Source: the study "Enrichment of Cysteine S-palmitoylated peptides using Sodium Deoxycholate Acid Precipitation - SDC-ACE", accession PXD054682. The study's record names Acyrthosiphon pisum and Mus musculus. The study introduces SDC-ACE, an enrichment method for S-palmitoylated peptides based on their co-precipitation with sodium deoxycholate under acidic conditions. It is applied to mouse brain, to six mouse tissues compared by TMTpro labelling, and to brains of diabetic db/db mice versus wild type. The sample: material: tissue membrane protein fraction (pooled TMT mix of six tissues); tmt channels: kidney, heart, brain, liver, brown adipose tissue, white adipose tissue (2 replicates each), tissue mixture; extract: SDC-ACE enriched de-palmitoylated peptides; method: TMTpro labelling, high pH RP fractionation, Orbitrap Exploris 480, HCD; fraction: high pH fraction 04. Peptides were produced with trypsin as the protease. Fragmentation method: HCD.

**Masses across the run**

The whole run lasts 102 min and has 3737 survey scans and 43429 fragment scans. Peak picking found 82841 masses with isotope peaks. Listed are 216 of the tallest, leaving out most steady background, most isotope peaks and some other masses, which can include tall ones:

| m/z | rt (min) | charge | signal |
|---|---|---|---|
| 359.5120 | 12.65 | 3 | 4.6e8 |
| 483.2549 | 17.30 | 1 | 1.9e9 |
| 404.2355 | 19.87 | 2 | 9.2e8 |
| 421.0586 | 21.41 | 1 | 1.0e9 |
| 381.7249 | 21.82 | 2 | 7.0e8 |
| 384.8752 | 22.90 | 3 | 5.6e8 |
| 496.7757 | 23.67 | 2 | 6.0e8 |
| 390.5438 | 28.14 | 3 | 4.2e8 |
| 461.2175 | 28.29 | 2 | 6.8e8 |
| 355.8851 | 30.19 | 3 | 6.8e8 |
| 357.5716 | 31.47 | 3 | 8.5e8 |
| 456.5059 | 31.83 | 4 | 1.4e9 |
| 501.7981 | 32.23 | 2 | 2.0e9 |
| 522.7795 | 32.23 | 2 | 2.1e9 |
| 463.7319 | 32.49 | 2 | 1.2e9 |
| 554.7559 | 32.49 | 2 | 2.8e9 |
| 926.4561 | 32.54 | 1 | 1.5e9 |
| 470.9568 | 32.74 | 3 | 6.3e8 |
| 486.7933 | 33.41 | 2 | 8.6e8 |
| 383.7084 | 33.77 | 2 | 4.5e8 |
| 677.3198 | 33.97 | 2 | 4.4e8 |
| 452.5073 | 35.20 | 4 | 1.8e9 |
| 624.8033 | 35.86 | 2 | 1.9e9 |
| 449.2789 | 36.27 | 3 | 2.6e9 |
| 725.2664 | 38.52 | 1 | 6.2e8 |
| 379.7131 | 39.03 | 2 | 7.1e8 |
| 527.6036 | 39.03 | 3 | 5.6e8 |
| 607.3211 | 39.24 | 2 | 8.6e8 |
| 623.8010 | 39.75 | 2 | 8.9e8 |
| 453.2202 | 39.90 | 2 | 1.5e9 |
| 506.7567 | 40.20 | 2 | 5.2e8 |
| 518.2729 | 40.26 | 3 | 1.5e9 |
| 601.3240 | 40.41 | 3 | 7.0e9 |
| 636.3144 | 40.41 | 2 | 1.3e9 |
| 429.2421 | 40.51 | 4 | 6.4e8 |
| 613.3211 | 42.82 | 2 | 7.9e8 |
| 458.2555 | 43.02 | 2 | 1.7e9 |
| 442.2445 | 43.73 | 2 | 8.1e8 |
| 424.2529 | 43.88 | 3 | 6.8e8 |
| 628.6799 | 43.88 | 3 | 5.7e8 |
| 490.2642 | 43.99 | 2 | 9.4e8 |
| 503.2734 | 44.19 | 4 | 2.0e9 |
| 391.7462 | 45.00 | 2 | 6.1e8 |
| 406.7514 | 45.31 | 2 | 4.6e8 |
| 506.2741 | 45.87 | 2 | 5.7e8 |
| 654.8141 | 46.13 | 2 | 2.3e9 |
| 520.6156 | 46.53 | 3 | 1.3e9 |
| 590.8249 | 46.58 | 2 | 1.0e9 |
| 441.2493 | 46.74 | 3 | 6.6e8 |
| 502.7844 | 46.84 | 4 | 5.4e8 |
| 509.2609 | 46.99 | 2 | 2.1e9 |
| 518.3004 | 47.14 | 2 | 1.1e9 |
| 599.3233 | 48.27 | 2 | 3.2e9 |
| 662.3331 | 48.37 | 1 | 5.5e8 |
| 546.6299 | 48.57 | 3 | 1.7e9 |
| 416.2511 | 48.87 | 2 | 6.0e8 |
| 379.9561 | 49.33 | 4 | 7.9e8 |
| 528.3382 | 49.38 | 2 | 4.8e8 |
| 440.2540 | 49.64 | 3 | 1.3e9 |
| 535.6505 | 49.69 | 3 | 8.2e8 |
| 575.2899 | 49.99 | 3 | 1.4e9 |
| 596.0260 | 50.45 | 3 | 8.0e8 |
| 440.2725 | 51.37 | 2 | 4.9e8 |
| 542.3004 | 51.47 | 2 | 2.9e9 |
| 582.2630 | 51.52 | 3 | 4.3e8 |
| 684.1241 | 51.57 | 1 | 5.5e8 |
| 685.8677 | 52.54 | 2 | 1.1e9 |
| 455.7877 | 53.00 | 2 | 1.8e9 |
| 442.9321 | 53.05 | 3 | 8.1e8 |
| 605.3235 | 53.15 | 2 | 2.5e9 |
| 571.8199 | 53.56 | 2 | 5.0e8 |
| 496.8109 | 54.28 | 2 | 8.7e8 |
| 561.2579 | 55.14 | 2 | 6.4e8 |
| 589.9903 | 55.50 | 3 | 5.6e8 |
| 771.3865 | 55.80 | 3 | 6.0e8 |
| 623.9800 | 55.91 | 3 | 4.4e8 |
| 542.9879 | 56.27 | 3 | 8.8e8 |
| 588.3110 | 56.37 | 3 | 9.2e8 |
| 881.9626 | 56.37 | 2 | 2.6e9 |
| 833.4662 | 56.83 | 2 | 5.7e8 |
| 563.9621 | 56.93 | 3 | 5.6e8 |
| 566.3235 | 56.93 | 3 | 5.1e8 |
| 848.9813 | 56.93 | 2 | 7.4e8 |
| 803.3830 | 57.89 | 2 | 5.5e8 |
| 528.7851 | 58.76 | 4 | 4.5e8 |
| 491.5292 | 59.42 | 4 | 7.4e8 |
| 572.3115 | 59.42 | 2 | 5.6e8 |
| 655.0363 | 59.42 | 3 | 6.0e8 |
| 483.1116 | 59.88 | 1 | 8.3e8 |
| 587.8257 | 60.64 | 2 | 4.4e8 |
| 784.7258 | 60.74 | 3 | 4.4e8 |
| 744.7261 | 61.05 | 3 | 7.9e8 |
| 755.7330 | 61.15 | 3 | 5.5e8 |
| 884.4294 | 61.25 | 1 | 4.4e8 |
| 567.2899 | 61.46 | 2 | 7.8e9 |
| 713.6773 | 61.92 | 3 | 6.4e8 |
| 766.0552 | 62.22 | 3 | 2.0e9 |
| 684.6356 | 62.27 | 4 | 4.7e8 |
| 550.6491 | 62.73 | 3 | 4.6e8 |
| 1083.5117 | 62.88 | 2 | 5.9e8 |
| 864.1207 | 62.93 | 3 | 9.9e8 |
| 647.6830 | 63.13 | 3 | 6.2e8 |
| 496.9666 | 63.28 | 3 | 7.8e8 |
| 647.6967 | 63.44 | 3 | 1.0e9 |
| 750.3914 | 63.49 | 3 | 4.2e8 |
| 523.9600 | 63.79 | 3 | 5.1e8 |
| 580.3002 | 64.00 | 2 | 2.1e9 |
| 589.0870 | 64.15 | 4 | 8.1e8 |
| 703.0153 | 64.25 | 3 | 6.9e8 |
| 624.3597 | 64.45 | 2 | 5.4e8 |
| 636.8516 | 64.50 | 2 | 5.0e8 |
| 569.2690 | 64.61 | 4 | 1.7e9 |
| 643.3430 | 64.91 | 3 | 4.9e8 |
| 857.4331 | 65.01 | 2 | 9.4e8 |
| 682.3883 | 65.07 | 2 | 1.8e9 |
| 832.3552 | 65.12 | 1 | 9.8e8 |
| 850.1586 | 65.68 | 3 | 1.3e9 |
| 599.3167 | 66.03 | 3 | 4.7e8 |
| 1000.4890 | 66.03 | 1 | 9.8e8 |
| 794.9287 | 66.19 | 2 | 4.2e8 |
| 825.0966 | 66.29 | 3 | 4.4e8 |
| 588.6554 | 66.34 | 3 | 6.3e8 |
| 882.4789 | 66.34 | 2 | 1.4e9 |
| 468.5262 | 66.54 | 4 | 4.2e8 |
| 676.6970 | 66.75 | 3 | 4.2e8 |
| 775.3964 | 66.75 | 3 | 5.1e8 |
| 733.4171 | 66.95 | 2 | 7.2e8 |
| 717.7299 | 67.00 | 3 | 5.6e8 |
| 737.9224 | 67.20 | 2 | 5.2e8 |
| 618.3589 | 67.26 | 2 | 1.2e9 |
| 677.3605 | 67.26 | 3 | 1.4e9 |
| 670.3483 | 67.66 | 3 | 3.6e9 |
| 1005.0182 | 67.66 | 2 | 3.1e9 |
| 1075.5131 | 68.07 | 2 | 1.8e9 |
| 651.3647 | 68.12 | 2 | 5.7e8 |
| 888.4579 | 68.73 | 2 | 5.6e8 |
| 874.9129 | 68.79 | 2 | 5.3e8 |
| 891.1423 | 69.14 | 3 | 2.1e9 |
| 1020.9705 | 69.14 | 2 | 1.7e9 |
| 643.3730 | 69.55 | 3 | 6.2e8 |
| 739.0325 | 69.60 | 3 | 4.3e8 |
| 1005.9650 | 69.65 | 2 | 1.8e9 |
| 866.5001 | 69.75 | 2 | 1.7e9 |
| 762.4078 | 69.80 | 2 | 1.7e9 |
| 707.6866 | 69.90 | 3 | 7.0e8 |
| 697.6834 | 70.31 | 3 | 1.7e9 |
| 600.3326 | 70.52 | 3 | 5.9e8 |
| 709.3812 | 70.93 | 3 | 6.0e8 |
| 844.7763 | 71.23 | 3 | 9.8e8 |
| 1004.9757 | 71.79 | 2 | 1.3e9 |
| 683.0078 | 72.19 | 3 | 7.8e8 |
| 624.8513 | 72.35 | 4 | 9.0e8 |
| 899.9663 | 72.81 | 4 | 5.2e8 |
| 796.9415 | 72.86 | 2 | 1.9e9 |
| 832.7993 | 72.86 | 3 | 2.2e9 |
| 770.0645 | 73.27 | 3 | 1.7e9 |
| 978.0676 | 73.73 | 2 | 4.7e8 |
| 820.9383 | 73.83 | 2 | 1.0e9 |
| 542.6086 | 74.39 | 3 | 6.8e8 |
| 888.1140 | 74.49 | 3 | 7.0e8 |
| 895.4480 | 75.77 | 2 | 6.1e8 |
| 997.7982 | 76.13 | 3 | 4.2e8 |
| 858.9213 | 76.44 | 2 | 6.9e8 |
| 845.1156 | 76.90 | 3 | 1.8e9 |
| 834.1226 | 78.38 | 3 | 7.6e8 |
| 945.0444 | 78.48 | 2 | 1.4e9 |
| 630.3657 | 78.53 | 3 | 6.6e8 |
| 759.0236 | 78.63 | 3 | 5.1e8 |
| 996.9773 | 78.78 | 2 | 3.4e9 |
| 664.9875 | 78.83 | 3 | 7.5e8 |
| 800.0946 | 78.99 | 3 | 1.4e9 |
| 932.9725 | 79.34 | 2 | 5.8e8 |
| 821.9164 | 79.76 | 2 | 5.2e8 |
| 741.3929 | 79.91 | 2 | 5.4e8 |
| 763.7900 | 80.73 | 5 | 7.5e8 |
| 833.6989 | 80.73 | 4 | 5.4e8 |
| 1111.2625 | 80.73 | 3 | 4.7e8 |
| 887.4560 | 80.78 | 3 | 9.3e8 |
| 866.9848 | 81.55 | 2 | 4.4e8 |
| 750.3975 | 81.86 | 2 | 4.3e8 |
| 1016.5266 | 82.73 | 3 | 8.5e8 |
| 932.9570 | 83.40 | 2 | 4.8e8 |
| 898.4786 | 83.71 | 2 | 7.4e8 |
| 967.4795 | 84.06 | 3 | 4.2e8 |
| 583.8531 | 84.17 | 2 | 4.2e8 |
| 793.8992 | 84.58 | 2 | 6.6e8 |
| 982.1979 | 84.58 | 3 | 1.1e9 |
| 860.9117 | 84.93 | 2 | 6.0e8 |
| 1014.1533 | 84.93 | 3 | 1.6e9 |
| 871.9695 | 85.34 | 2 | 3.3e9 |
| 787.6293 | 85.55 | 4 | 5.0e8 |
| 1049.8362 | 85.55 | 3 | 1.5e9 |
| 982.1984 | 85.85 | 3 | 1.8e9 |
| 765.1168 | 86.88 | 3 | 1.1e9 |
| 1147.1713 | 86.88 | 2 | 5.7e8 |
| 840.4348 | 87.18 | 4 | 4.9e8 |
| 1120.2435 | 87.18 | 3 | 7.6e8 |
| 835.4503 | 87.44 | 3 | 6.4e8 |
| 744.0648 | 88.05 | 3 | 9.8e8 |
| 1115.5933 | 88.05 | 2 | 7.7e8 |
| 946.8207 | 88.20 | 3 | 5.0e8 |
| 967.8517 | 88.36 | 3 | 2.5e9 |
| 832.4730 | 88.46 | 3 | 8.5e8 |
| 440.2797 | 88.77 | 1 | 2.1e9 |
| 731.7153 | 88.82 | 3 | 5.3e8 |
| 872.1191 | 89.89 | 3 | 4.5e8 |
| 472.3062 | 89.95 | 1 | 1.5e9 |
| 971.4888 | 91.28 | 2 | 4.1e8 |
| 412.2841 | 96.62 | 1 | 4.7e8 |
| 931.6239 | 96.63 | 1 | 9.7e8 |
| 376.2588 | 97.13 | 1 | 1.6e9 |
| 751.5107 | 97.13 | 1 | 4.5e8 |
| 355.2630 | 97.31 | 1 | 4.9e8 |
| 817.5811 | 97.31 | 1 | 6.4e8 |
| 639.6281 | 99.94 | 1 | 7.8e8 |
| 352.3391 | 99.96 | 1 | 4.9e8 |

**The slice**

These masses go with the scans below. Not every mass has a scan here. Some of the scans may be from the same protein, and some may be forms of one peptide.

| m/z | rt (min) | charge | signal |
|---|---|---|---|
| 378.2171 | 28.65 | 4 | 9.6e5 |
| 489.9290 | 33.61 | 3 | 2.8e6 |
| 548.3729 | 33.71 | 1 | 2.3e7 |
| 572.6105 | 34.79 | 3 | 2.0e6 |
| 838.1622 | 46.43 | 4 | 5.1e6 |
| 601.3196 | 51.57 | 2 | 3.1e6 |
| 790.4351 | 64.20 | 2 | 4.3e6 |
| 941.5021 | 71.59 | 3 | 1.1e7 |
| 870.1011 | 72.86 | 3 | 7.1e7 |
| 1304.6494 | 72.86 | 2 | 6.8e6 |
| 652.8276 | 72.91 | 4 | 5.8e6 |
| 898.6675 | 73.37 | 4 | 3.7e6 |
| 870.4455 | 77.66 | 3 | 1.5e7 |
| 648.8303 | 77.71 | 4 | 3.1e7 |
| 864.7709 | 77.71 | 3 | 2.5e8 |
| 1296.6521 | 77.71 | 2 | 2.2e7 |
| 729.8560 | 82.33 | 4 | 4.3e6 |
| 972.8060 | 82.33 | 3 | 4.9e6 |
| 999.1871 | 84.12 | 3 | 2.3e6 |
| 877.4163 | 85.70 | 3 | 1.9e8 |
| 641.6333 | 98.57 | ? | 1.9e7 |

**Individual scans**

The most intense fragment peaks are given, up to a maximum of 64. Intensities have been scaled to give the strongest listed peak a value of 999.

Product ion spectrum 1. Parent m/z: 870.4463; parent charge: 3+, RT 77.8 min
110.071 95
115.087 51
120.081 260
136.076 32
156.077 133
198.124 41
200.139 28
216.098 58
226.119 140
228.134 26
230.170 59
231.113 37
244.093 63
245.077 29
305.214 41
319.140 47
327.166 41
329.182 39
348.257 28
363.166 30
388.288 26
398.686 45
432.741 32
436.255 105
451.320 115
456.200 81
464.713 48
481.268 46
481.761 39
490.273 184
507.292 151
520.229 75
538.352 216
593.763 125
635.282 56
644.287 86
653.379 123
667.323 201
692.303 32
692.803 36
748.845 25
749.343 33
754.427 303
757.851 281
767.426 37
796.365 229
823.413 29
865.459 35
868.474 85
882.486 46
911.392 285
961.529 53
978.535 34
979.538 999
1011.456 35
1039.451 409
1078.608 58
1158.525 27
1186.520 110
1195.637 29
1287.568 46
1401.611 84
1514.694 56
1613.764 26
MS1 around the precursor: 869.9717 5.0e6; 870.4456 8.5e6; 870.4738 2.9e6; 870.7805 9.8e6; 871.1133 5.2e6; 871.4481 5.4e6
Peptide candidates:
1. [TMTpro]-MAC[Carbamidomethyl]EDQFTNLVP[Oxidation]QTDSK[TMTpro] at M+1 (probable)
Source protein: Aldehyde oxidase 3 (Aox3, G3X982)
Peak identities: 451.32: y1 +K[TMTpro]; 538.35: y2 +S; 653.38: y3 +D; 754.43: y4 +T; 882.49: y5 +Q; 436.26: b1 +[TMTpro]-M; 507.29: b2 +A; 667.32: b3 +C[Carbamidomethyl]; 796.37: b4 +E; 911.39: b5 +D; 1039.45: b6 +Q; 1186.52: b7 +F; 1287.57: b8 +T; 1401.61: b9 +N; 1514.69: b10 +L; 1613.76: b11 +V; 865.46: y5-NH3; 432.74: y5-H2O++; 1011.46: a6; 1158.53: a7; 200.14: internal NL-CO; 216.10: internal TN; 228.13: internal NL; 244.09: internal DQ; 245.08: internal ED; 329.18: internal TNL; 363.17: internal FTN; 120.08: F immonium; 305.21: cleaved tag

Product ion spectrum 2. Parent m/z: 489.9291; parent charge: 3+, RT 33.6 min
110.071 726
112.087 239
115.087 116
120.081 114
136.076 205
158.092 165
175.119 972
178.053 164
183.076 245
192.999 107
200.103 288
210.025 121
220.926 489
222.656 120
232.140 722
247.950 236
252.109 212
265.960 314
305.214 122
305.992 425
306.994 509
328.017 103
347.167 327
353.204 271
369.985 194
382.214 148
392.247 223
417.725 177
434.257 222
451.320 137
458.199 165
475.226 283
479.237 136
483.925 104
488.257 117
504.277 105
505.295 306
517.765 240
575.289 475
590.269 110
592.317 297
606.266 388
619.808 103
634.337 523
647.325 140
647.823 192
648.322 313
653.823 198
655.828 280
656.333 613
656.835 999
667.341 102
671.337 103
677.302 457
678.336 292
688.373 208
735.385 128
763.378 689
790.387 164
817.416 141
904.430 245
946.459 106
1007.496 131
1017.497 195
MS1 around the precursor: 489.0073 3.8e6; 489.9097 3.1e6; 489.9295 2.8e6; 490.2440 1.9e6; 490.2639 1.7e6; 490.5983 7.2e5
Peptide candidates:
1. [TMTpro]-EAEEISSSRR (secure)
Source protein: Conserved oligomeric Golgi complex subunit 8 (Cog8, Q9JJA2)
Peak identities: 175.12: y1 +R; 592.32: y5; 353.20: y6++ +I; 417.73: y7++ +E; 517.77: y9++ +AE; 434.26: b1 +[TMTpro]-E; 505.30: b2 +A; 634.34: b3 +E; 763.38: b4 +E; 158.09: y1-NH3; 488.26: y4-NH3; 575.29: y5-NH3; 688.37: y6-NH3; 817.42: y7-NH3; 946.46: y8-NH3; 1017.50: y9-NH3; 735.39: a4; 483.93: prec-H2O+++; 112.09: R-NH3 immonium; 305.21: cleaved tag

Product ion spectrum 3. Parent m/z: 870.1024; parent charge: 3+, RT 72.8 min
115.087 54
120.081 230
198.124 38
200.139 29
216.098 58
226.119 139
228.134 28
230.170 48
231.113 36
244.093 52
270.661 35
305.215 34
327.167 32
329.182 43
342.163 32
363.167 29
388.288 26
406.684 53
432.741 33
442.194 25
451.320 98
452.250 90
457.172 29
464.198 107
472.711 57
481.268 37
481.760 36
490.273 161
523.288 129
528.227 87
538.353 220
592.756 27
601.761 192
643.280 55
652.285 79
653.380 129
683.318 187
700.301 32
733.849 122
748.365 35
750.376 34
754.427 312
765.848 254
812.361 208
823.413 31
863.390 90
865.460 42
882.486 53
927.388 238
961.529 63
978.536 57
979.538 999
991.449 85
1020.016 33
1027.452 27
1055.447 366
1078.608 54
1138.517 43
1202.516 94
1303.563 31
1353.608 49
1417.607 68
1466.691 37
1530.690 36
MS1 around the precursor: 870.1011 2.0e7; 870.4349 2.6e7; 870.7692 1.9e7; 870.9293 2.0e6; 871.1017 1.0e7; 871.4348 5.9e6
Peptide candidates:
1. [TMTpro]-M[Oxidation]AC[Carbamidomethyl]EDQFTNLVPQTDSK[TMTpro] (secure)
Source protein: Aldehyde oxidase 3 (Aox3, G3X982)
Peak identities: 451.32: y1 +K[TMTpro]; 538.35: y2 +S; 653.38: y3 +D; 754.43: y4 +T; 882.49: y5 +Q; 979.54: y6 +P; 490.27: y6++; 1078.61: y7 +V; 452.25: b1 +[TMTpro]-M[Oxidation]; 523.29: b2 +A; 683.32: b3 +C[Carbamidomethyl]; 812.36: b4 +E; 927.39: b5 +D; 1055.45: b6 +Q; 1202.52: b7 +F; 1303.56: b8 +T; 1417.61: b9 +N; 1530.69: b10 +L; 865.46: y5-NH3; 432.74: y5-H2O++; 961.53: y6-H2O; 481.27: y6-H2O++; 481.76: y6-NH3++; 748.37: b4-CH4SO; 863.39: b5-CH4SO; 991.45: b6-CH4SO; 1138.52: b7-CH4SO; 1353.61: b9-CH4SO; 1466.69: b10-CH4SO; 1027.45: a6; 198.12: internal PQ-CO; 200.14: internal NL-CO; 216.10: internal TN; 226.12: internal PQ; 228.13: internal NL; 244.09: internal DQ; 327.17: internal PQT; 329.18: internal TNL; 363.17: internal FTN; 442.19: internal PQTD; 120.08: F immonium; 305.22: cleaved tag

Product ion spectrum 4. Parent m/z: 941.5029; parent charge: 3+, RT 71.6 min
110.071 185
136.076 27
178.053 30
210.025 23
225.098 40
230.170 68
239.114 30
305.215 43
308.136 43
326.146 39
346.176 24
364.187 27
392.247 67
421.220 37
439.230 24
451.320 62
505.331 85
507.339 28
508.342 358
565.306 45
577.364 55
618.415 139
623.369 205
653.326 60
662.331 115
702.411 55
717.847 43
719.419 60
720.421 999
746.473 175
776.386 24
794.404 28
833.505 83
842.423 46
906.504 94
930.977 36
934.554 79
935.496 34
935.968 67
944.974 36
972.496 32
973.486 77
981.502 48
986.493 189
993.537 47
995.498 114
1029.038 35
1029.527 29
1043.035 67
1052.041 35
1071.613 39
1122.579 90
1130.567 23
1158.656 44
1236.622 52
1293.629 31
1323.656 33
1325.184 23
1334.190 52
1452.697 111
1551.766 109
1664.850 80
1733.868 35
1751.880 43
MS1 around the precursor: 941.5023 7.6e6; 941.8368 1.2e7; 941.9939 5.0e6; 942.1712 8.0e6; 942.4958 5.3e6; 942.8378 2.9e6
Peptide candidates:
1. [TMTpro]-SILQC[Carbamidomethyl]SENSEVISHTIPN[Deamidated]GK[TMTpro] (secure)
Source protein: Sodium/myo-inositol cotransporter (Slc5a3, Q9JKZ2)
Peak identities: 451.32: y1 +K[TMTpro]; 508.34: y2 +G; 623.37: y3 +N[Deamidated]; 720.42: y4 +P; 833.51: y5 +I; 934.55: y6 +T; 1071.61: y7 +H; 392.25: b1 +[TMTpro]-S; 505.33: b2 +I; 618.42: b3 +L; 746.47: b4 +Q; 906.50: b5 +C[Carbamidomethyl]; 993.54: b6 +S; 1122.58: b7 +E; 1236.62: b8 +N; 1323.66: b9 +S; 1452.70: b10 +E; 1551.77: b11 +V; 1664.85: b12 +I; 1751.88: b13 +S; 944.97: b14++ +H; 995.50: b15++ +T; 1052.04: b16++ +I; 702.41: y4-H2O; 1733.87: b13-H2O; 935.97: b14-H2O++; 986.49: b15-H2O++; 1043.04: b16-H2O++; 935.50: prec-H2O+++; 225.10: internal SH; 239.11: internal HT; 308.14: internal SHT-H2O; 326.15: internal SHT; 439.23: internal ISHT; 110.07: H immonium; 305.22: cleaved tag

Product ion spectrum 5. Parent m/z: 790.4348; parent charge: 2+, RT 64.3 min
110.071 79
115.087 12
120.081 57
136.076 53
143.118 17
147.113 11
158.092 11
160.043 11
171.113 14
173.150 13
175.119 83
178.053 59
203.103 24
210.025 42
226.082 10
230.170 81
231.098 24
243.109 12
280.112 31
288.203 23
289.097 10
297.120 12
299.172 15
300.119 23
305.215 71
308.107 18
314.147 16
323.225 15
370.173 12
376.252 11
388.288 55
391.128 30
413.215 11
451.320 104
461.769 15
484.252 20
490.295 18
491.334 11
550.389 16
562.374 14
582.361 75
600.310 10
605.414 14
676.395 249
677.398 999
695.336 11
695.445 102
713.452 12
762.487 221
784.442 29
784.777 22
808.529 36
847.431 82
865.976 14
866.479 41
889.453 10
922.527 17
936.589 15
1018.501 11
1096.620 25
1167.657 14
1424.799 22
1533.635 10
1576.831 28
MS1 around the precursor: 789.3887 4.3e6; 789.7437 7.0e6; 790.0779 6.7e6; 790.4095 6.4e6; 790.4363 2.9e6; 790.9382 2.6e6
Peptide candidates:
1. AVQNAC[Carbamidomethyl]QILMK[TMTpro] (probable)
Source protein: Aldehyde oxidase 3 (Aox3, G3X982)
Peak identities: 451.32: y1 +K[TMTpro]; 582.36: y2 +M; 695.45: y3 +L; 808.53: y4 +I; 936.59: y5 +Q; 1096.62: y6 +C[Carbamidomethyl]; 1167.66: y7 +A; 171.11: b2 +AV; 299.17: b3 +Q; 413.22: b4 +N; 484.25: b5 +A; 143.12: a2; 305.22: cleaved tag

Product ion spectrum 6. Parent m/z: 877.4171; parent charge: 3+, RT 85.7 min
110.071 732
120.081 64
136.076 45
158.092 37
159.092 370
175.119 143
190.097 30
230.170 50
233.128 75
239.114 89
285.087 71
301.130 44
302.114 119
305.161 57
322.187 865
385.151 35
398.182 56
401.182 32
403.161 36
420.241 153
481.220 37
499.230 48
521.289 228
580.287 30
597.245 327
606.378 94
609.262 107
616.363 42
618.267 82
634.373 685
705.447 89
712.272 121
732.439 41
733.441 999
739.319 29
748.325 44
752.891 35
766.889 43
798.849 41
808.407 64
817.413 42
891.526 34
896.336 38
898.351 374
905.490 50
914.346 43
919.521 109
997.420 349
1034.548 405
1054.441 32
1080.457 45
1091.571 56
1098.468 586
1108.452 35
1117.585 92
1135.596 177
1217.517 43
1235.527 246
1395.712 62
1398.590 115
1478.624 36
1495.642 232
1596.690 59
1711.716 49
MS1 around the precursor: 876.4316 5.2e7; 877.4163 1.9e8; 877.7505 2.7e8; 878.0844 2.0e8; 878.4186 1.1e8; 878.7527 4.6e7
Peptide candidates:
1. [TMTpro]-DTLVWDTPYHTVWDC[Carbamidomethyl]DFR (secure)
Source protein: Acetyl-coenzyme A synthetase 2-like, mitochondrial (Acss1, Q99NB1)
Peak identities: 175.12: y1 +R; 322.19: y2 +F; 597.25: y4 +C[Carbamidomethyl]D; 712.27: y5 +D; 898.35: y6 +W; 997.42: y7 +V; 1098.47: y8 +T; 1235.53: y9 +H; 618.27: y9++; 1398.59: y10 +Y; 1495.64: y11 +P; 748.33: y11++; 1596.69: y12 +T; 798.85: y12++; 1711.72: y13 +D; 420.24: b1 +[TMTpro]-D; 521.29: b2 +T; 634.37: b3 +L; 733.44: b4 +V; 919.52: b5 +W; 1034.55: b6 +D; 1135.60: b7 +T; 1395.71: b9 +PY; 766.89: b10++ +H; 817.41: b11++ +T; 158.09: y1-NH3; 305.16: y2-NH3; 1080.46: y8-H2O; 1217.52: y9-H2O; 609.26: y9-H2O++; 1478.62: y11-NH3; 739.32: y11-H2O++; 616.36: b3-H2O; 1117.59: b7-H2O; 808.41: b11-H2O++; 606.38: a3; 705.45: a4; 891.53: a5; 239.11: internal HT; 301.13: internal YH; 302.11: internal WD; 385.15: internal WDT-H2O; 398.18: internal PYH; 401.18: internal VWD; 403.16: internal WDT; 499.23: internal TPYH; 110.07: H immonium; 120.08: F immonium; 136.08: Y immonium; 159.09: W immonium

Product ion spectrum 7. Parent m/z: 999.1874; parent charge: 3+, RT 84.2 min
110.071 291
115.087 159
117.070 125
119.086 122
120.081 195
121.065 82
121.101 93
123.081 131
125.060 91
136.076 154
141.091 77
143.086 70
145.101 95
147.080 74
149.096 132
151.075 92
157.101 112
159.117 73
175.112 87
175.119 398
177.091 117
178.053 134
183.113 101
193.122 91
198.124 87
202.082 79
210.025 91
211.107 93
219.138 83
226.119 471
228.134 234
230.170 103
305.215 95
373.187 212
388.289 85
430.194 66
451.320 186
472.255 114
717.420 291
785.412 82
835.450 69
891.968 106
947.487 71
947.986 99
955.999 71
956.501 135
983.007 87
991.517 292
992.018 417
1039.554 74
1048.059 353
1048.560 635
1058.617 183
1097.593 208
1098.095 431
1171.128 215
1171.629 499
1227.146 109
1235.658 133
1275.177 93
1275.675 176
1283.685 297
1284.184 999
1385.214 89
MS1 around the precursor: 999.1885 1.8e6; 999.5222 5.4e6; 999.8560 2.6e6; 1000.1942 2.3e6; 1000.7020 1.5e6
Peptide candidates:
1. LNSDPQFVLAQNVGTTHDLLDIC[Carbamidomethyl]LRR (probable)
Source protein: Bleomycin hydrolase (Blmh, Q8R016)
Peak identities: 175.12: y1 +R; 717.42: y5; 1058.62: y8 +LLD; 785.41: y13++; 891.97: y15++ +NV; 956.00: y16++ +Q; 991.52: y17++ +A; 1048.06: y18++ +L; 1097.59: y19++ +V; 1171.13: y20++ +F; 1283.69: y22++ +PQ; 228.13: b2 +LN; 430.19: b4 +SD; 947.49: y16-NH3++; 983.01: y17-NH3++; 1039.55: y18-NH3++; 1275.18: y22-NH3++; 211.11: b2-NH3; 373.19: internal PQF; 472.26: internal PQFV; 110.07: H immonium; 120.08: F immonium; 947.99: y16-NH3++ M+1; 956.50: y16++ M+1; 992.02: y17++ M+1; 1048.56: y18++ M+1; 1098.10: y19++ M+1; 1171.63: y20++ M+1; 1275.68: y22-NH3++ M+1

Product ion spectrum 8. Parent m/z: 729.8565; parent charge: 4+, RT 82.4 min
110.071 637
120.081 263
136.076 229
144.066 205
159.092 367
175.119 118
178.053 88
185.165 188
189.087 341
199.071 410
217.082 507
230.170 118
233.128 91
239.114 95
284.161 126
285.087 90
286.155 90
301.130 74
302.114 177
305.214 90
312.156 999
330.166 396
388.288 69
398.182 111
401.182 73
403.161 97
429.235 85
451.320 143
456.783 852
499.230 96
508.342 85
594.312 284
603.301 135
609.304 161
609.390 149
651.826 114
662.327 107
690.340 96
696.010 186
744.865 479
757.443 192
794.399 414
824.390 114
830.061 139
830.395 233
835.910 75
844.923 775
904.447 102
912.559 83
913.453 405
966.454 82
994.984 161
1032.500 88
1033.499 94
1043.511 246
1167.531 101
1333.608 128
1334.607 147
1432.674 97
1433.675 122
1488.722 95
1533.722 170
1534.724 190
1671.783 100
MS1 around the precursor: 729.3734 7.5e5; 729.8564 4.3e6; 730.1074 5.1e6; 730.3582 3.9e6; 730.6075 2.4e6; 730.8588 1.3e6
Peptide candidates:
1. DTLVWDTPYHTVWDC[Carbamidomethyl]DFRTGK[TMTpro] (secure)
Source protein: Acetyl-coenzyme A synthetase 2-like, mitochondrial (Acss1, Q99NB1)
Peak identities: 451.32: y1 +K[TMTpro]; 508.34: y2 +G; 609.39: y3 +T; 912.56: y5 +FR; 456.78: y5++; 594.31: y7++ +C[Carbamidomethyl]D; 651.83: y8++ +D; 1488.72: y9 +W; 744.87: y9++; 794.40: y10++ +V; 844.92: y11++ +T; 913.45: y12++ +H; 609.30: y12+++; 994.98: y13++ +Y; 1043.51: y14++ +P; 696.01: y14+++; 830.06: y17+++ +WDT; 217.08: b2 +DT; 330.17: b3 +L; 429.24: b4 +V; 835.91: y11-H2O++; 904.45: y12-H2O++; 199.07: b2-H2O; 312.16: b3-H2O; 189.09: a2; 239.11: internal HT; 286.16: internal VW; 301.13: internal YH; 302.11: internal WD; 398.18: internal PYH; 401.18: internal VWD; 403.16: internal WDT; 499.23: internal TPYH; 110.07: H immonium; 120.08: F immonium; 136.08: Y immonium; 159.09: W immonium; 305.21: cleaved tag; 830.40: y17+++ M+1

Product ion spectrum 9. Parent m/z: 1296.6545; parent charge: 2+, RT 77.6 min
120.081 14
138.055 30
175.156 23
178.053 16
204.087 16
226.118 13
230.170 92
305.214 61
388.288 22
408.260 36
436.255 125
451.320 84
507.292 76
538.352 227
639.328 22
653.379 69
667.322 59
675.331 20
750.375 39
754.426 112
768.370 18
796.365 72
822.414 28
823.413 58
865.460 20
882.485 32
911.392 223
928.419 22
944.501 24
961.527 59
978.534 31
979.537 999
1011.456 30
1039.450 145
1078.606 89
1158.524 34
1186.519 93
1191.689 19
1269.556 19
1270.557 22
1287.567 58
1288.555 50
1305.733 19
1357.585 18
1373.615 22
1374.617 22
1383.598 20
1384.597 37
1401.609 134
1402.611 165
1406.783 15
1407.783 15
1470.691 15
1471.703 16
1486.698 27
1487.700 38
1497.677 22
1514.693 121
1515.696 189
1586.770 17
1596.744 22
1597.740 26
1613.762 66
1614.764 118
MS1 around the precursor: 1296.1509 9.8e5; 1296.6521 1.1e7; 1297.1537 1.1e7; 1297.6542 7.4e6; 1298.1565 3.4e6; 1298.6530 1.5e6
Compared with scan 3, the neutral mass is about 15.99 Da lighter. The peaks in common include scan 3's y1, y2, y3, y4, y5, y6 and y7. Moved by the same mass: that scan's b1 to 436.26, b2 to 507.29, b3 to 667.32, b4 to 796.37, b5 to 911.39.
Peptide candidates:
1. [TMTpro]-MAC[Carbamidomethyl]EDQFTNLVPQTDSK[TMTpro] (secure)
Source protein: Aldehyde oxidase 3 (Aox3, G3X982)
Peak identities: 451.32: y1 +K[TMTpro]; 538.35: y2 +S; 653.38: y3 +D; 754.43: y4 +T; 882.49: y5 +Q; 979.54: y6 +P; 1078.61: y7 +V; 1191.69: y8 +L; 1305.73: y9 +N; 1406.78: y10 +T; 436.26: b1 +[TMTpro]-M; 507.29: b2 +A; 667.32: b3 +C[Carbamidomethyl]; 796.37: b4 +E; 911.39: b5 +D; 1039.45: b6 +Q; 1186.52: b7 +F; 1287.57: b8 +T; 1401.61: b9 +N; 1514.69: b10 +L; 1613.76: b11 +V; 865.46: y5-NH3; 961.53: y6-H2O; 1269.56: b8-H2O; 1383.60: b9-H2O; 1497.68: b10-NH3; 1596.74: b11-NH3; 408.26: a1; 639.33: a3; 768.37: a4; 1011.46: a6; 1158.52: a7; 1373.62: a9; 1486.70: a10; 226.12: internal PQ; 120.08: F immonium; 305.21: cleaved tag; 1270.56: b8-H2O M+1; 1374.62: a9 M+1; 1402.61: b9 M+1; 1407.78: y10 M+1; 1487.70: a10 M+1; 1515.70: b10 M+1; 1597.74: b11-NH3 M+1; 1614.76: b11 M+1

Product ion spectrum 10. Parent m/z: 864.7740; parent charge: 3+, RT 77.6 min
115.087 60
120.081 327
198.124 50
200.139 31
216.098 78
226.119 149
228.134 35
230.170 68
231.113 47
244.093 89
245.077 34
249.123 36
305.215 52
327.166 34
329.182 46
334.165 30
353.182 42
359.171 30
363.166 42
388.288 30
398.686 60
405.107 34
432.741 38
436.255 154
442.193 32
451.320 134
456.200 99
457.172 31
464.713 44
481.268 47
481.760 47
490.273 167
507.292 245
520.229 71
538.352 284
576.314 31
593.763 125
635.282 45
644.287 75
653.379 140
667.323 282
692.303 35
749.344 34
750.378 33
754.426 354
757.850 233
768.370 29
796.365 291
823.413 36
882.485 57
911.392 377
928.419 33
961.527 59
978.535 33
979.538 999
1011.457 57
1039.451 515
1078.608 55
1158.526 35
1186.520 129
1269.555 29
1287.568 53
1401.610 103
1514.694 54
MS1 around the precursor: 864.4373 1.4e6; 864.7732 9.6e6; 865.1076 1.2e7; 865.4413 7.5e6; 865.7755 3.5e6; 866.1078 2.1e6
Same neutral mass as scan 9, in a different charge state and at about the same time. Recurring here: that scan's b10, y1, y2, y3, y4, y5, y6 and y7.
Peptide candidates:
1. [TMTpro]-MAC[Carbamidomethyl]EDQFTNLVPQTDSK[TMTpro] (secure)
Source protein: Aldehyde oxidase 3 (Aox3, G3X982)
Peak identities: 451.32: y1 +K[TMTpro]; 538.35: y2 +S; 653.38: y3 +D; 754.43: y4 +T; 882.49: y5 +Q; 979.54: y6 +P; 490.27: y6++; 1078.61: y7 +V; 436.26: b1 +[TMTpro]-M; 507.29: b2 +A; 667.32: b3 +C[Carbamidomethyl]; 796.37: b4 +E; 911.39: b5 +D; 1039.45: b6 +Q; 1186.52: b7 +F; 1287.57: b8 +T; 1401.61: b9 +N; 1514.69: b10 +L; 432.74: y5-H2O++; 961.53: y6-H2O; 481.27: y6-H2O++; 481.76: y6-NH3++; 1269.56: b8-H2O; 768.37: a4; 1011.46: a6; 1158.53: a7; 198.12: internal PQ-CO; 200.14: internal NL-CO; 216.10: internal TN; 226.12: internal PQ; 228.13: internal NL; 231.11: internal FT-H2O; 244.09: internal DQ; 245.08: internal ED; 249.12: internal FT; 327.17: internal PQT; 329.18: internal TNL; 363.17: internal FTN; 405.11: internal C[Carbamidomethyl]ED; 442.19: internal PQTD; 120.08: F immonium; 305.22: cleaved tag

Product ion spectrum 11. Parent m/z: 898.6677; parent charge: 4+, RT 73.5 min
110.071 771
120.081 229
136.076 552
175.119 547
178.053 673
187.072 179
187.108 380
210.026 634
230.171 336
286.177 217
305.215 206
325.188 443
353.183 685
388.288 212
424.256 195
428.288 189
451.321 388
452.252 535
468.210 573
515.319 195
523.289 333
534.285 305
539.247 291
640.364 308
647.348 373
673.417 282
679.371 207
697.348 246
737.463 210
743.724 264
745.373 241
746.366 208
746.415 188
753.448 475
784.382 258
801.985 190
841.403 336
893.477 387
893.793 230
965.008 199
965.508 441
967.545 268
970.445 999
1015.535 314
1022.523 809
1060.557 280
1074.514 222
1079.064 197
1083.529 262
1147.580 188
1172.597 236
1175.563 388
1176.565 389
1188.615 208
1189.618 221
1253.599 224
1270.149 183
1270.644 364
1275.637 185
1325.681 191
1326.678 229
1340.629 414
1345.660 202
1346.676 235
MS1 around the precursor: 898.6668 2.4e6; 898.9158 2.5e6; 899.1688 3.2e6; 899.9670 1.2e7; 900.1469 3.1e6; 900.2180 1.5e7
Peptide candidates:
1. [TMTpro]-NDYSGEILNNC[Carbamidomethyl]C[Carbamidomethyl]VMEYHQATGTLSAHFR (probable)
Source protein: Signal transducer and activator of transcription 5B (Stat5b, P42232)
Peak identities: 175.12: y1 +R; 1060.56: y10; 1188.62: y11 +Q; 1325.68: y12 +H; 534.29: b2 +[TMTpro]-ND; 697.35: b3 +Y; 784.38: b4 +S; 841.40: b5 +G; 970.45: b6 +E; 1083.53: b7 +I; 110.07: H immonium; 120.08: F immonium; 136.08: Y immonium; 305.22: cleaved tag; 1189.62: y11 M+1; 1326.68: y12 M+1

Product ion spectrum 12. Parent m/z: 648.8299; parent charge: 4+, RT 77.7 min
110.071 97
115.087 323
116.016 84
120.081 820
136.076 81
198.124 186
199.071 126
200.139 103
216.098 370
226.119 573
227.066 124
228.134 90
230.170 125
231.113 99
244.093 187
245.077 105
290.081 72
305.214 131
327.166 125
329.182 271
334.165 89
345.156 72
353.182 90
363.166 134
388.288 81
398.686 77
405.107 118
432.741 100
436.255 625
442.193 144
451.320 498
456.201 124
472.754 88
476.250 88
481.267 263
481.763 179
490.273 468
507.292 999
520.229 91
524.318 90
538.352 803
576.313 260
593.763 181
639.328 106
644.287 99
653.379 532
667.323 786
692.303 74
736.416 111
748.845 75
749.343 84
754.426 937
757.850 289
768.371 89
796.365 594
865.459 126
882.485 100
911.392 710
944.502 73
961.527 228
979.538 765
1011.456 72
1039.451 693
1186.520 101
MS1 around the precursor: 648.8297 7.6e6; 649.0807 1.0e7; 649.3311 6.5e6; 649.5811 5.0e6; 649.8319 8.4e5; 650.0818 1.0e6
The same neutral mass as scan 9, in a different charge state and at about the same time. Shared peaks include scan 9's b6, b7, y1, y2, y3, y4, y5 and y6.
Peptide candidates:
1. [TMTpro]-MAC[Carbamidomethyl]EDQFTNLVPQTDSK[TMTpro] (secure)
Source protein: Aldehyde oxidase 3 (Aox3, G3X982)
Peak identities: 451.32: y1 +K[TMTpro]; 538.35: y2 +S; 653.38: y3 +D; 754.43: y4 +T; 882.49: y5 +Q; 979.54: y6 +P; 490.27: y6++; 436.26: b1 +[TMTpro]-M; 507.29: b2 +A; 667.32: b3 +C[Carbamidomethyl]; 796.37: b4 +E; 911.39: b5 +D; 1039.45: b6 +Q; 1186.52: b7 +F; 736.42: y4-H2O; 865.46: y5-NH3; 432.74: y5-H2O++; 961.53: y6-H2O; 481.27: y6-H2O++; 481.76: y6-NH3++; 639.33: a3; 768.37: a4; 1011.46: a6; 198.12: internal PQ-CO; 200.14: internal NL-CO; 216.10: internal TN; 226.12: internal PQ; 227.07: internal ED-H2O; 228.13: internal NL; 244.09: internal DQ; 245.08: internal ED; 290.08: internal C[Carbamidomethyl]E; 327.17: internal PQT; 329.18: internal TNL; 345.16: internal FTN-H2O; 363.17: internal FTN; 405.11: internal C[Carbamidomethyl]ED; 442.19: internal PQTD; 476.25: internal FTNL; 120.08: F immonium; 305.21: cleaved tag

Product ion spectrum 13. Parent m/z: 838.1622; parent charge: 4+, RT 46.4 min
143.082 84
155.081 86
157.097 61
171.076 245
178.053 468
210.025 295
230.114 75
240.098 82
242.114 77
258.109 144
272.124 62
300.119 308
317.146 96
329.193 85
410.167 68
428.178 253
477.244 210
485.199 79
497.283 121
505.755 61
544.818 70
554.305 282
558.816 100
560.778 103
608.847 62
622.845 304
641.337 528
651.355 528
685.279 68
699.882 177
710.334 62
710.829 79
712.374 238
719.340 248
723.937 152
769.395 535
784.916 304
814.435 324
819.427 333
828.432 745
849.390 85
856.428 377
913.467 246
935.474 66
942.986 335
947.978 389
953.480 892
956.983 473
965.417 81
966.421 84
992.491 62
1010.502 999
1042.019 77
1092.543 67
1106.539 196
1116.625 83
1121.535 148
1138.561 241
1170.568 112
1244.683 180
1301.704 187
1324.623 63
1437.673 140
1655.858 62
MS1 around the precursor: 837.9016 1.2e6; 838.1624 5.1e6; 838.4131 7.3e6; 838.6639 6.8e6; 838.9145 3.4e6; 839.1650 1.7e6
Peptide candidates:
1. [TMTpro]-GHRGFSGLQGPP[Oxidation]GSP[Oxidation]GSP[Oxidation]GEQGPSGASGPAGPR (favoured)
Source protein: Collagen alpha-1(I) chain (Col1a1, P11087), if the peptide is right
Peak identities: 329.19: y3 +GPR; 497.28: y5 +PA; 554.31: y6 +G; 641.34: y7 +S; 712.37: y8 +A; 769.40: y9 +G; 856.43: y10 +S; 953.48: y11 +P; 477.24: y11++; 1010.50: y12 +G; 505.76: y12++; 1138.56: y13 +Q; 1324.62: y15 +GE; 1437.67: y16 +P[Oxidation]; 719.34: y16++; 1116.63: b8; 558.82: b8++; 1244.68: b9 +Q; 622.85: b9++; 1301.70: b10 +G; 651.36: b10++; 699.88: b11++ +P; 784.92: b13++ +P[Oxidation]G; 1655.86: b14 +S; 828.43: b14++; 913.47: b16++ +P[Oxidation]G; 956.98: b17++ +S; 1042.02: b19++ +P[Oxidation]G; 1106.54: b20++ +E; 1170.57: b21++ +Q; 935.47: y11-H2O; 992.49: y12-H2O; 1121.54: y13-NH3; 560.78: y13-H2O++; 710.33: y16-H2O++; 710.83: y16-NH3++; 819.43: b14-H2O++; 947.98: b17-H2O++; 143.08: internal P[Oxidation]G-CO; 155.08: internal GP; 171.08: internal P[Oxidation]G; 230.11: internal EQ-CO; 240.10: internal EQ-H2O; 242.11: internal GPS; 258.11: internal EQ; 300.12: internal P[Oxidation]GE; 428.18: internal P[Oxidation]GEQ; 485.20: internal P[Oxidation]GEQG

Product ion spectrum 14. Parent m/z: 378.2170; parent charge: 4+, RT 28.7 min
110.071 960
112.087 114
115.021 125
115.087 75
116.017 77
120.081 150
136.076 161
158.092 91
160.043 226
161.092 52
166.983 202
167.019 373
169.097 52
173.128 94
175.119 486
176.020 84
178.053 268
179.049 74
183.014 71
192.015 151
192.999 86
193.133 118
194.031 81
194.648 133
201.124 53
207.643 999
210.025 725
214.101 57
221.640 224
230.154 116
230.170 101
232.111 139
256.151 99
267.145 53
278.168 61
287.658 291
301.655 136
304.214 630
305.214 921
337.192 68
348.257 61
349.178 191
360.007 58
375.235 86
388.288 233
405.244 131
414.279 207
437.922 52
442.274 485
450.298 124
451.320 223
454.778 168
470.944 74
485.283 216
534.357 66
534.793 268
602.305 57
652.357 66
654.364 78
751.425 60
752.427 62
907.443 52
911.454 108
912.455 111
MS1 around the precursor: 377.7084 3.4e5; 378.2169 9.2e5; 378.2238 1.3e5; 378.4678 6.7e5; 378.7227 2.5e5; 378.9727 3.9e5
Peptide candidates:
1. [TMTpro]-HC[Carbamidomethyl]VSDK[TMTpro]R (secure)
Source protein: 5'-nucleotidase domain-containing protein 1 (Nt5dc1, Q8C5P5)
Peak identities: 175.12: y1 +R; 304.21: y2++ +K[TMTpro]; 405.24: y4++ +SD; 454.78: y5++ +V; 534.79: y6++ +C[Carbamidomethyl]; 442.27: b1 +[TMTpro]-H; 221.64: b1++; 602.31: b2 +C[Carbamidomethyl]; 301.66: b2++; 158.09: y1-NH3; 414.28: a1; 110.07: H immonium; 112.09: R-NH3 immonium; 305.21: cleaved tag

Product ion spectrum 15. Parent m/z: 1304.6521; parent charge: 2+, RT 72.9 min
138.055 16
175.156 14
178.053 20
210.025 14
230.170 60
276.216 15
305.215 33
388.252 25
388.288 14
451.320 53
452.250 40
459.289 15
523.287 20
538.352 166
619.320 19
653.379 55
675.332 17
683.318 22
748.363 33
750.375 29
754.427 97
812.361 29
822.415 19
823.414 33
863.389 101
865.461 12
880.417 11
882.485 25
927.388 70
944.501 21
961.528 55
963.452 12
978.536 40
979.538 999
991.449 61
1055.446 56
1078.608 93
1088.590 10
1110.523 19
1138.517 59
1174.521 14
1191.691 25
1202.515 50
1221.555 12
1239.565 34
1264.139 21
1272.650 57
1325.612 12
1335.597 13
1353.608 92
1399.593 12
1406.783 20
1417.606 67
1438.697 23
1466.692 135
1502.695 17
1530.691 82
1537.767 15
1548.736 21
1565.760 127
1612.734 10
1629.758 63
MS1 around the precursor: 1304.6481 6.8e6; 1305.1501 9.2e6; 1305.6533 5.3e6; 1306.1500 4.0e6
The same neutral mass as scan 3, in a different charge state and at about the same time. The peaks in common include scan 3's b10, y1, y2, y3, y4, y5, y6 and y7.
Peptide candidates:
1. [TMTpro]-M[Oxidation]AC[Carbamidomethyl]EDQFTNLVPQTDSK[TMTpro] (secure)
Source protein: Aldehyde oxidase 3 (Aox3, G3X982)
Peak identities: 451.32: y1 +K[TMTpro]; 538.35: y2 +S; 653.38: y3 +D; 754.43: y4 +T; 882.49: y5 +Q; 979.54: y6 +P; 1078.61: y7 +V; 1191.69: y8 +L; 1406.78: y10 +TN; 452.25: b1 +[TMTpro]-M[Oxidation]; 523.29: b2 +A; 683.32: b3 +C[Carbamidomethyl]; 812.36: b4 +E; 927.39: b5 +D; 1055.45: b6 +Q; 1202.52: b7 +F; 1417.61: b9 +TN; 1530.69: b10 +L; 1629.76: b11 +V; 865.46: y5-NH3; 961.53: y6-H2O; 459.29: b2-CH4SO; 619.32: b3-CH4SO; 748.36: b4-CH4SO; 863.39: b5-CH4SO; 991.45: b6-CH4SO; 1138.52: b7-CH4SO; 1239.57: b8-CH4SO; 1353.61: b9-CH4SO; 1399.59: b9-H2O; 1466.69: b10-CH4SO; 1565.76: b11-CH4SO; 1612.73: b11-NH3; 1174.52: a7; 1502.70: a10; 1272.65: prec-CH4SO++; 305.22: cleaved tag

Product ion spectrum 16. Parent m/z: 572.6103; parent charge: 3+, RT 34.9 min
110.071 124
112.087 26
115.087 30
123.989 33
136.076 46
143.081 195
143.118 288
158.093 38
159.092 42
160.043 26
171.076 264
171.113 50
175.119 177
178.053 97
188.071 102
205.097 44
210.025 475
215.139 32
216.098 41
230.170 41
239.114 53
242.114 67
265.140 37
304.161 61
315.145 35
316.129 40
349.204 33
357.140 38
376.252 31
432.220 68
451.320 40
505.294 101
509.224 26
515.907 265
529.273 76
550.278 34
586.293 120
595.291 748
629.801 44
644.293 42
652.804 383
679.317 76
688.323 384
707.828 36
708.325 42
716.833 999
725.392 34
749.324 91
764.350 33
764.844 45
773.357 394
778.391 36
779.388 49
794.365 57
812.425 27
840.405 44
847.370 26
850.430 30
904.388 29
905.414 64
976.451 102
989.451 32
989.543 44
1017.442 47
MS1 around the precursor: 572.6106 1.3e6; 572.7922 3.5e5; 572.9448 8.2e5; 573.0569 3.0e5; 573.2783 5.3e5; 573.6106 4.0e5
Peptide candidates: unidentified

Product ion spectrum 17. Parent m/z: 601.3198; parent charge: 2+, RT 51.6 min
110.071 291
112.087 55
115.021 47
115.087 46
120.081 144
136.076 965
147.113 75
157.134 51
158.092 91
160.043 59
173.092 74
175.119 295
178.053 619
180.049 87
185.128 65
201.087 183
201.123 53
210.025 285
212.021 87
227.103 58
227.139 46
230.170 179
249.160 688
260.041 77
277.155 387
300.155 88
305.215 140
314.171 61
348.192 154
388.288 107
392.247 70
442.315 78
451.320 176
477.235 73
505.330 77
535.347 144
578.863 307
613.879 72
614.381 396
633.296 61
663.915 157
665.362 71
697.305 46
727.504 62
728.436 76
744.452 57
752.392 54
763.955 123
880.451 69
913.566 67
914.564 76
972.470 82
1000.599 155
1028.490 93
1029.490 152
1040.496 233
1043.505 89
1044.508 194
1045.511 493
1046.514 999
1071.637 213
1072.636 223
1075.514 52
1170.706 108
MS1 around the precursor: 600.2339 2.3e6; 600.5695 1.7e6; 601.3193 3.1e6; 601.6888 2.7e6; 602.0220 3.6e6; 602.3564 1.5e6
Peptide candidates:
1. [TMTpro]-SIC[Carbamidomethyl]SQFR (probable)
Source protein: Dual serine/threonine and tyrosine protein kinase (Dstyk, Q6XUX1)
Peak identities: 175.12: y1 +R; 697.31: y5; 392.25: b1 +[TMTpro]-S; 505.33: b2 +I; 665.36: b3 +C[Carbamidomethyl]; 752.39: b4 +S; 880.45: b5 +Q; 158.09: y1-NH3; 112.09: R-NH3 immonium; 120.08: F immonium; 305.22: cleaved tag

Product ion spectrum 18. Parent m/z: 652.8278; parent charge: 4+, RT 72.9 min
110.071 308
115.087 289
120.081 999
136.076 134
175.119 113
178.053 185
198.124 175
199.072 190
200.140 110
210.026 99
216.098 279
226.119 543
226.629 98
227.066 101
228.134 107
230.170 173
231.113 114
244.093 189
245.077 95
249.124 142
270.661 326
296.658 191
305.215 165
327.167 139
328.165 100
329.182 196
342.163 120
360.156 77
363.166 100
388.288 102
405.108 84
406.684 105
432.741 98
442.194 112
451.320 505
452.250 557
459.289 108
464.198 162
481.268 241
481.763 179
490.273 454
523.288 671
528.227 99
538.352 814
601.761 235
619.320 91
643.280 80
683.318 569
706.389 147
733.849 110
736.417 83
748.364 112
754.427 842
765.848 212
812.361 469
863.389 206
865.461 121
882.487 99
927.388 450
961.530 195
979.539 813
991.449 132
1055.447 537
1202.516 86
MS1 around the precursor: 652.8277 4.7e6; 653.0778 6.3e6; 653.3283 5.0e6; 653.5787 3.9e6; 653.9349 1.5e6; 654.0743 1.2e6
The same neutral mass as scan 3, in a different charge state and at about the same time. Recurring here: scan 3's b6, b7, y1, y2, y4, y5, y6 and y6++.
Peptide candidates:
1. [TMTpro]-M[Oxidation]AC[Carbamidomethyl]EDQFTNLVPQTDSK[TMTpro] (secure)
Source protein: Aldehyde oxidase 3 (Aox3, G3X982)
Peak identities: 451.32: y1 +K[TMTpro]; 538.35: y2 +S; 754.43: y4 +TD; 882.49: y5 +Q; 979.54: y6 +P; 490.27: y6++; 452.25: b1 +[TMTpro]-M[Oxidation]; 523.29: b2 +A; 683.32: b3 +C[Carbamidomethyl]; 812.36: b4 +E; 927.39: b5 +D; 1055.45: b6 +Q; 1202.52: b7 +F; 736.42: y4-H2O; 865.46: y5-NH3; 432.74: y5-H2O++; 961.53: y6-H2O; 481.27: y6-H2O++; 481.76: y6-NH3++; 459.29: b2-CH4SO; 619.32: b3-CH4SO; 748.36: b4-CH4SO; 863.39: b5-CH4SO; 991.45: b6-CH4SO; 198.12: internal PQ-CO; 200.14: internal NL-CO; 216.10: internal TN; 226.12: internal PQ; 227.07: internal ED-H2O; 228.13: internal NL; 231.11: internal FT-H2O; 244.09: internal DQ; 245.08: internal ED; 249.12: internal FT; 327.17: internal PQT; 329.18: internal TNL; 363.17: internal FTN; 405.11: internal C[Carbamidomethyl]ED; 442.19: internal PQTD; 120.08: F immonium; 305.22: cleaved tag

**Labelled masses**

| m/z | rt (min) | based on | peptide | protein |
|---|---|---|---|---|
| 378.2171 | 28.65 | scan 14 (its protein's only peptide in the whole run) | [TMTpro]-HC[Carbamidomethyl]VSDK[TMTpro]R | Nt5dc1 (rests on one peptide) |
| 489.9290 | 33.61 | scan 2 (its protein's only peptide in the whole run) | [TMTpro]-EAEEISSSRR | Cog8 (rests on one peptide) |
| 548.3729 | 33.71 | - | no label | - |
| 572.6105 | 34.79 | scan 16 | no label | - |
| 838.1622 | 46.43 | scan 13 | [TMTpro]-GHRGFSGLQGPP[Oxidation]GSP[Oxidation]GSP[Oxidation]GEQGPSGASGPAGPR (uncertain) | Col1a1, if the peptide is right |
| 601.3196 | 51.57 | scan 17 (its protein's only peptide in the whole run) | [TMTpro]-SIC[Carbamidomethyl]SQFR | Dstyk (rests on one peptide) |
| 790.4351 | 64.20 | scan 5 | AVQNAC[Carbamidomethyl]QILMK[TMTpro] | Aox3 |
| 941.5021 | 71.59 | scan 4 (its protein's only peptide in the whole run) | [TMTpro]-SILQC[Carbamidomethyl]SENSEVISHTIPN[Deamidated]GK[TMTpro] | Slc5a3 (rests on one peptide) |
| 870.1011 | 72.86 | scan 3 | [TMTpro]-M[Oxidation]AC[Carbamidomethyl]EDQFTNLVPQTDSK[TMTpro] | Aox3 |
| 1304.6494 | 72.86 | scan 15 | [TMTpro]-M[Oxidation]AC[Carbamidomethyl]EDQFTNLVPQTDSK[TMTpro] | Aox3 |
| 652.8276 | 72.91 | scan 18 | [TMTpro]-M[Oxidation]AC[Carbamidomethyl]EDQFTNLVPQTDSK[TMTpro] | Aox3 |
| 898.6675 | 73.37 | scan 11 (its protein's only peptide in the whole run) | [TMTpro]-NDYSGEILNNC[Carbamidomethyl]C[Carbamidomethyl]VMEYHQATGTLSAHFR | Stat5b (rests on one peptide) |
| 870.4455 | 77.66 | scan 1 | [TMTpro]-MAC[Carbamidomethyl]EDQFTNLVP[Oxidation]QTDSK[TMTpro] at M+1 | Aox3 |
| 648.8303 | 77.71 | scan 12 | [TMTpro]-MAC[Carbamidomethyl]EDQFTNLVPQTDSK[TMTpro] | Aox3 |
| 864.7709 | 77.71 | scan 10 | [TMTpro]-MAC[Carbamidomethyl]EDQFTNLVPQTDSK[TMTpro] | Aox3 |
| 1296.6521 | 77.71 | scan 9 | [TMTpro]-MAC[Carbamidomethyl]EDQFTNLVPQTDSK[TMTpro] | Aox3 |
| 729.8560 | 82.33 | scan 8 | DTLVWDTPYHTVWDC[Carbamidomethyl]DFRTGK[TMTpro] | Acss1 |
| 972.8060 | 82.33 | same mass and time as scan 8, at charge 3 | DTLVWDTPYHTVWDC[Carbamidomethyl]DFRTGK[TMTpro] | Acss1 |
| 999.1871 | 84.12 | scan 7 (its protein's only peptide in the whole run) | LNSDPQFVLAQNVGTTHDLLDIC[Carbamidomethyl]LRR | Blmh (rests on one peptide) |
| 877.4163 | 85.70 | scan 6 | [TMTpro]-DTLVWDTPYHTVWDC[Carbamidomethyl]DFR | Acss1 |
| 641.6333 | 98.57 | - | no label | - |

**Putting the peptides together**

- Scans 1, 3, 5, 9, 10, 12, 15 and 18: 2 peptides of Aldehyde oxidase 3 (Aox3, G3X982). These scans cover residues 1094-1104 and 1309-1325 of its 1335 residues.
- Scans 6 and 8: 2 peptides of Acetyl-coenzyme A synthetase 2-like, mitochondrial (Acss1, Q99NB1). These scans cover residues 72-92 of its 682 residues.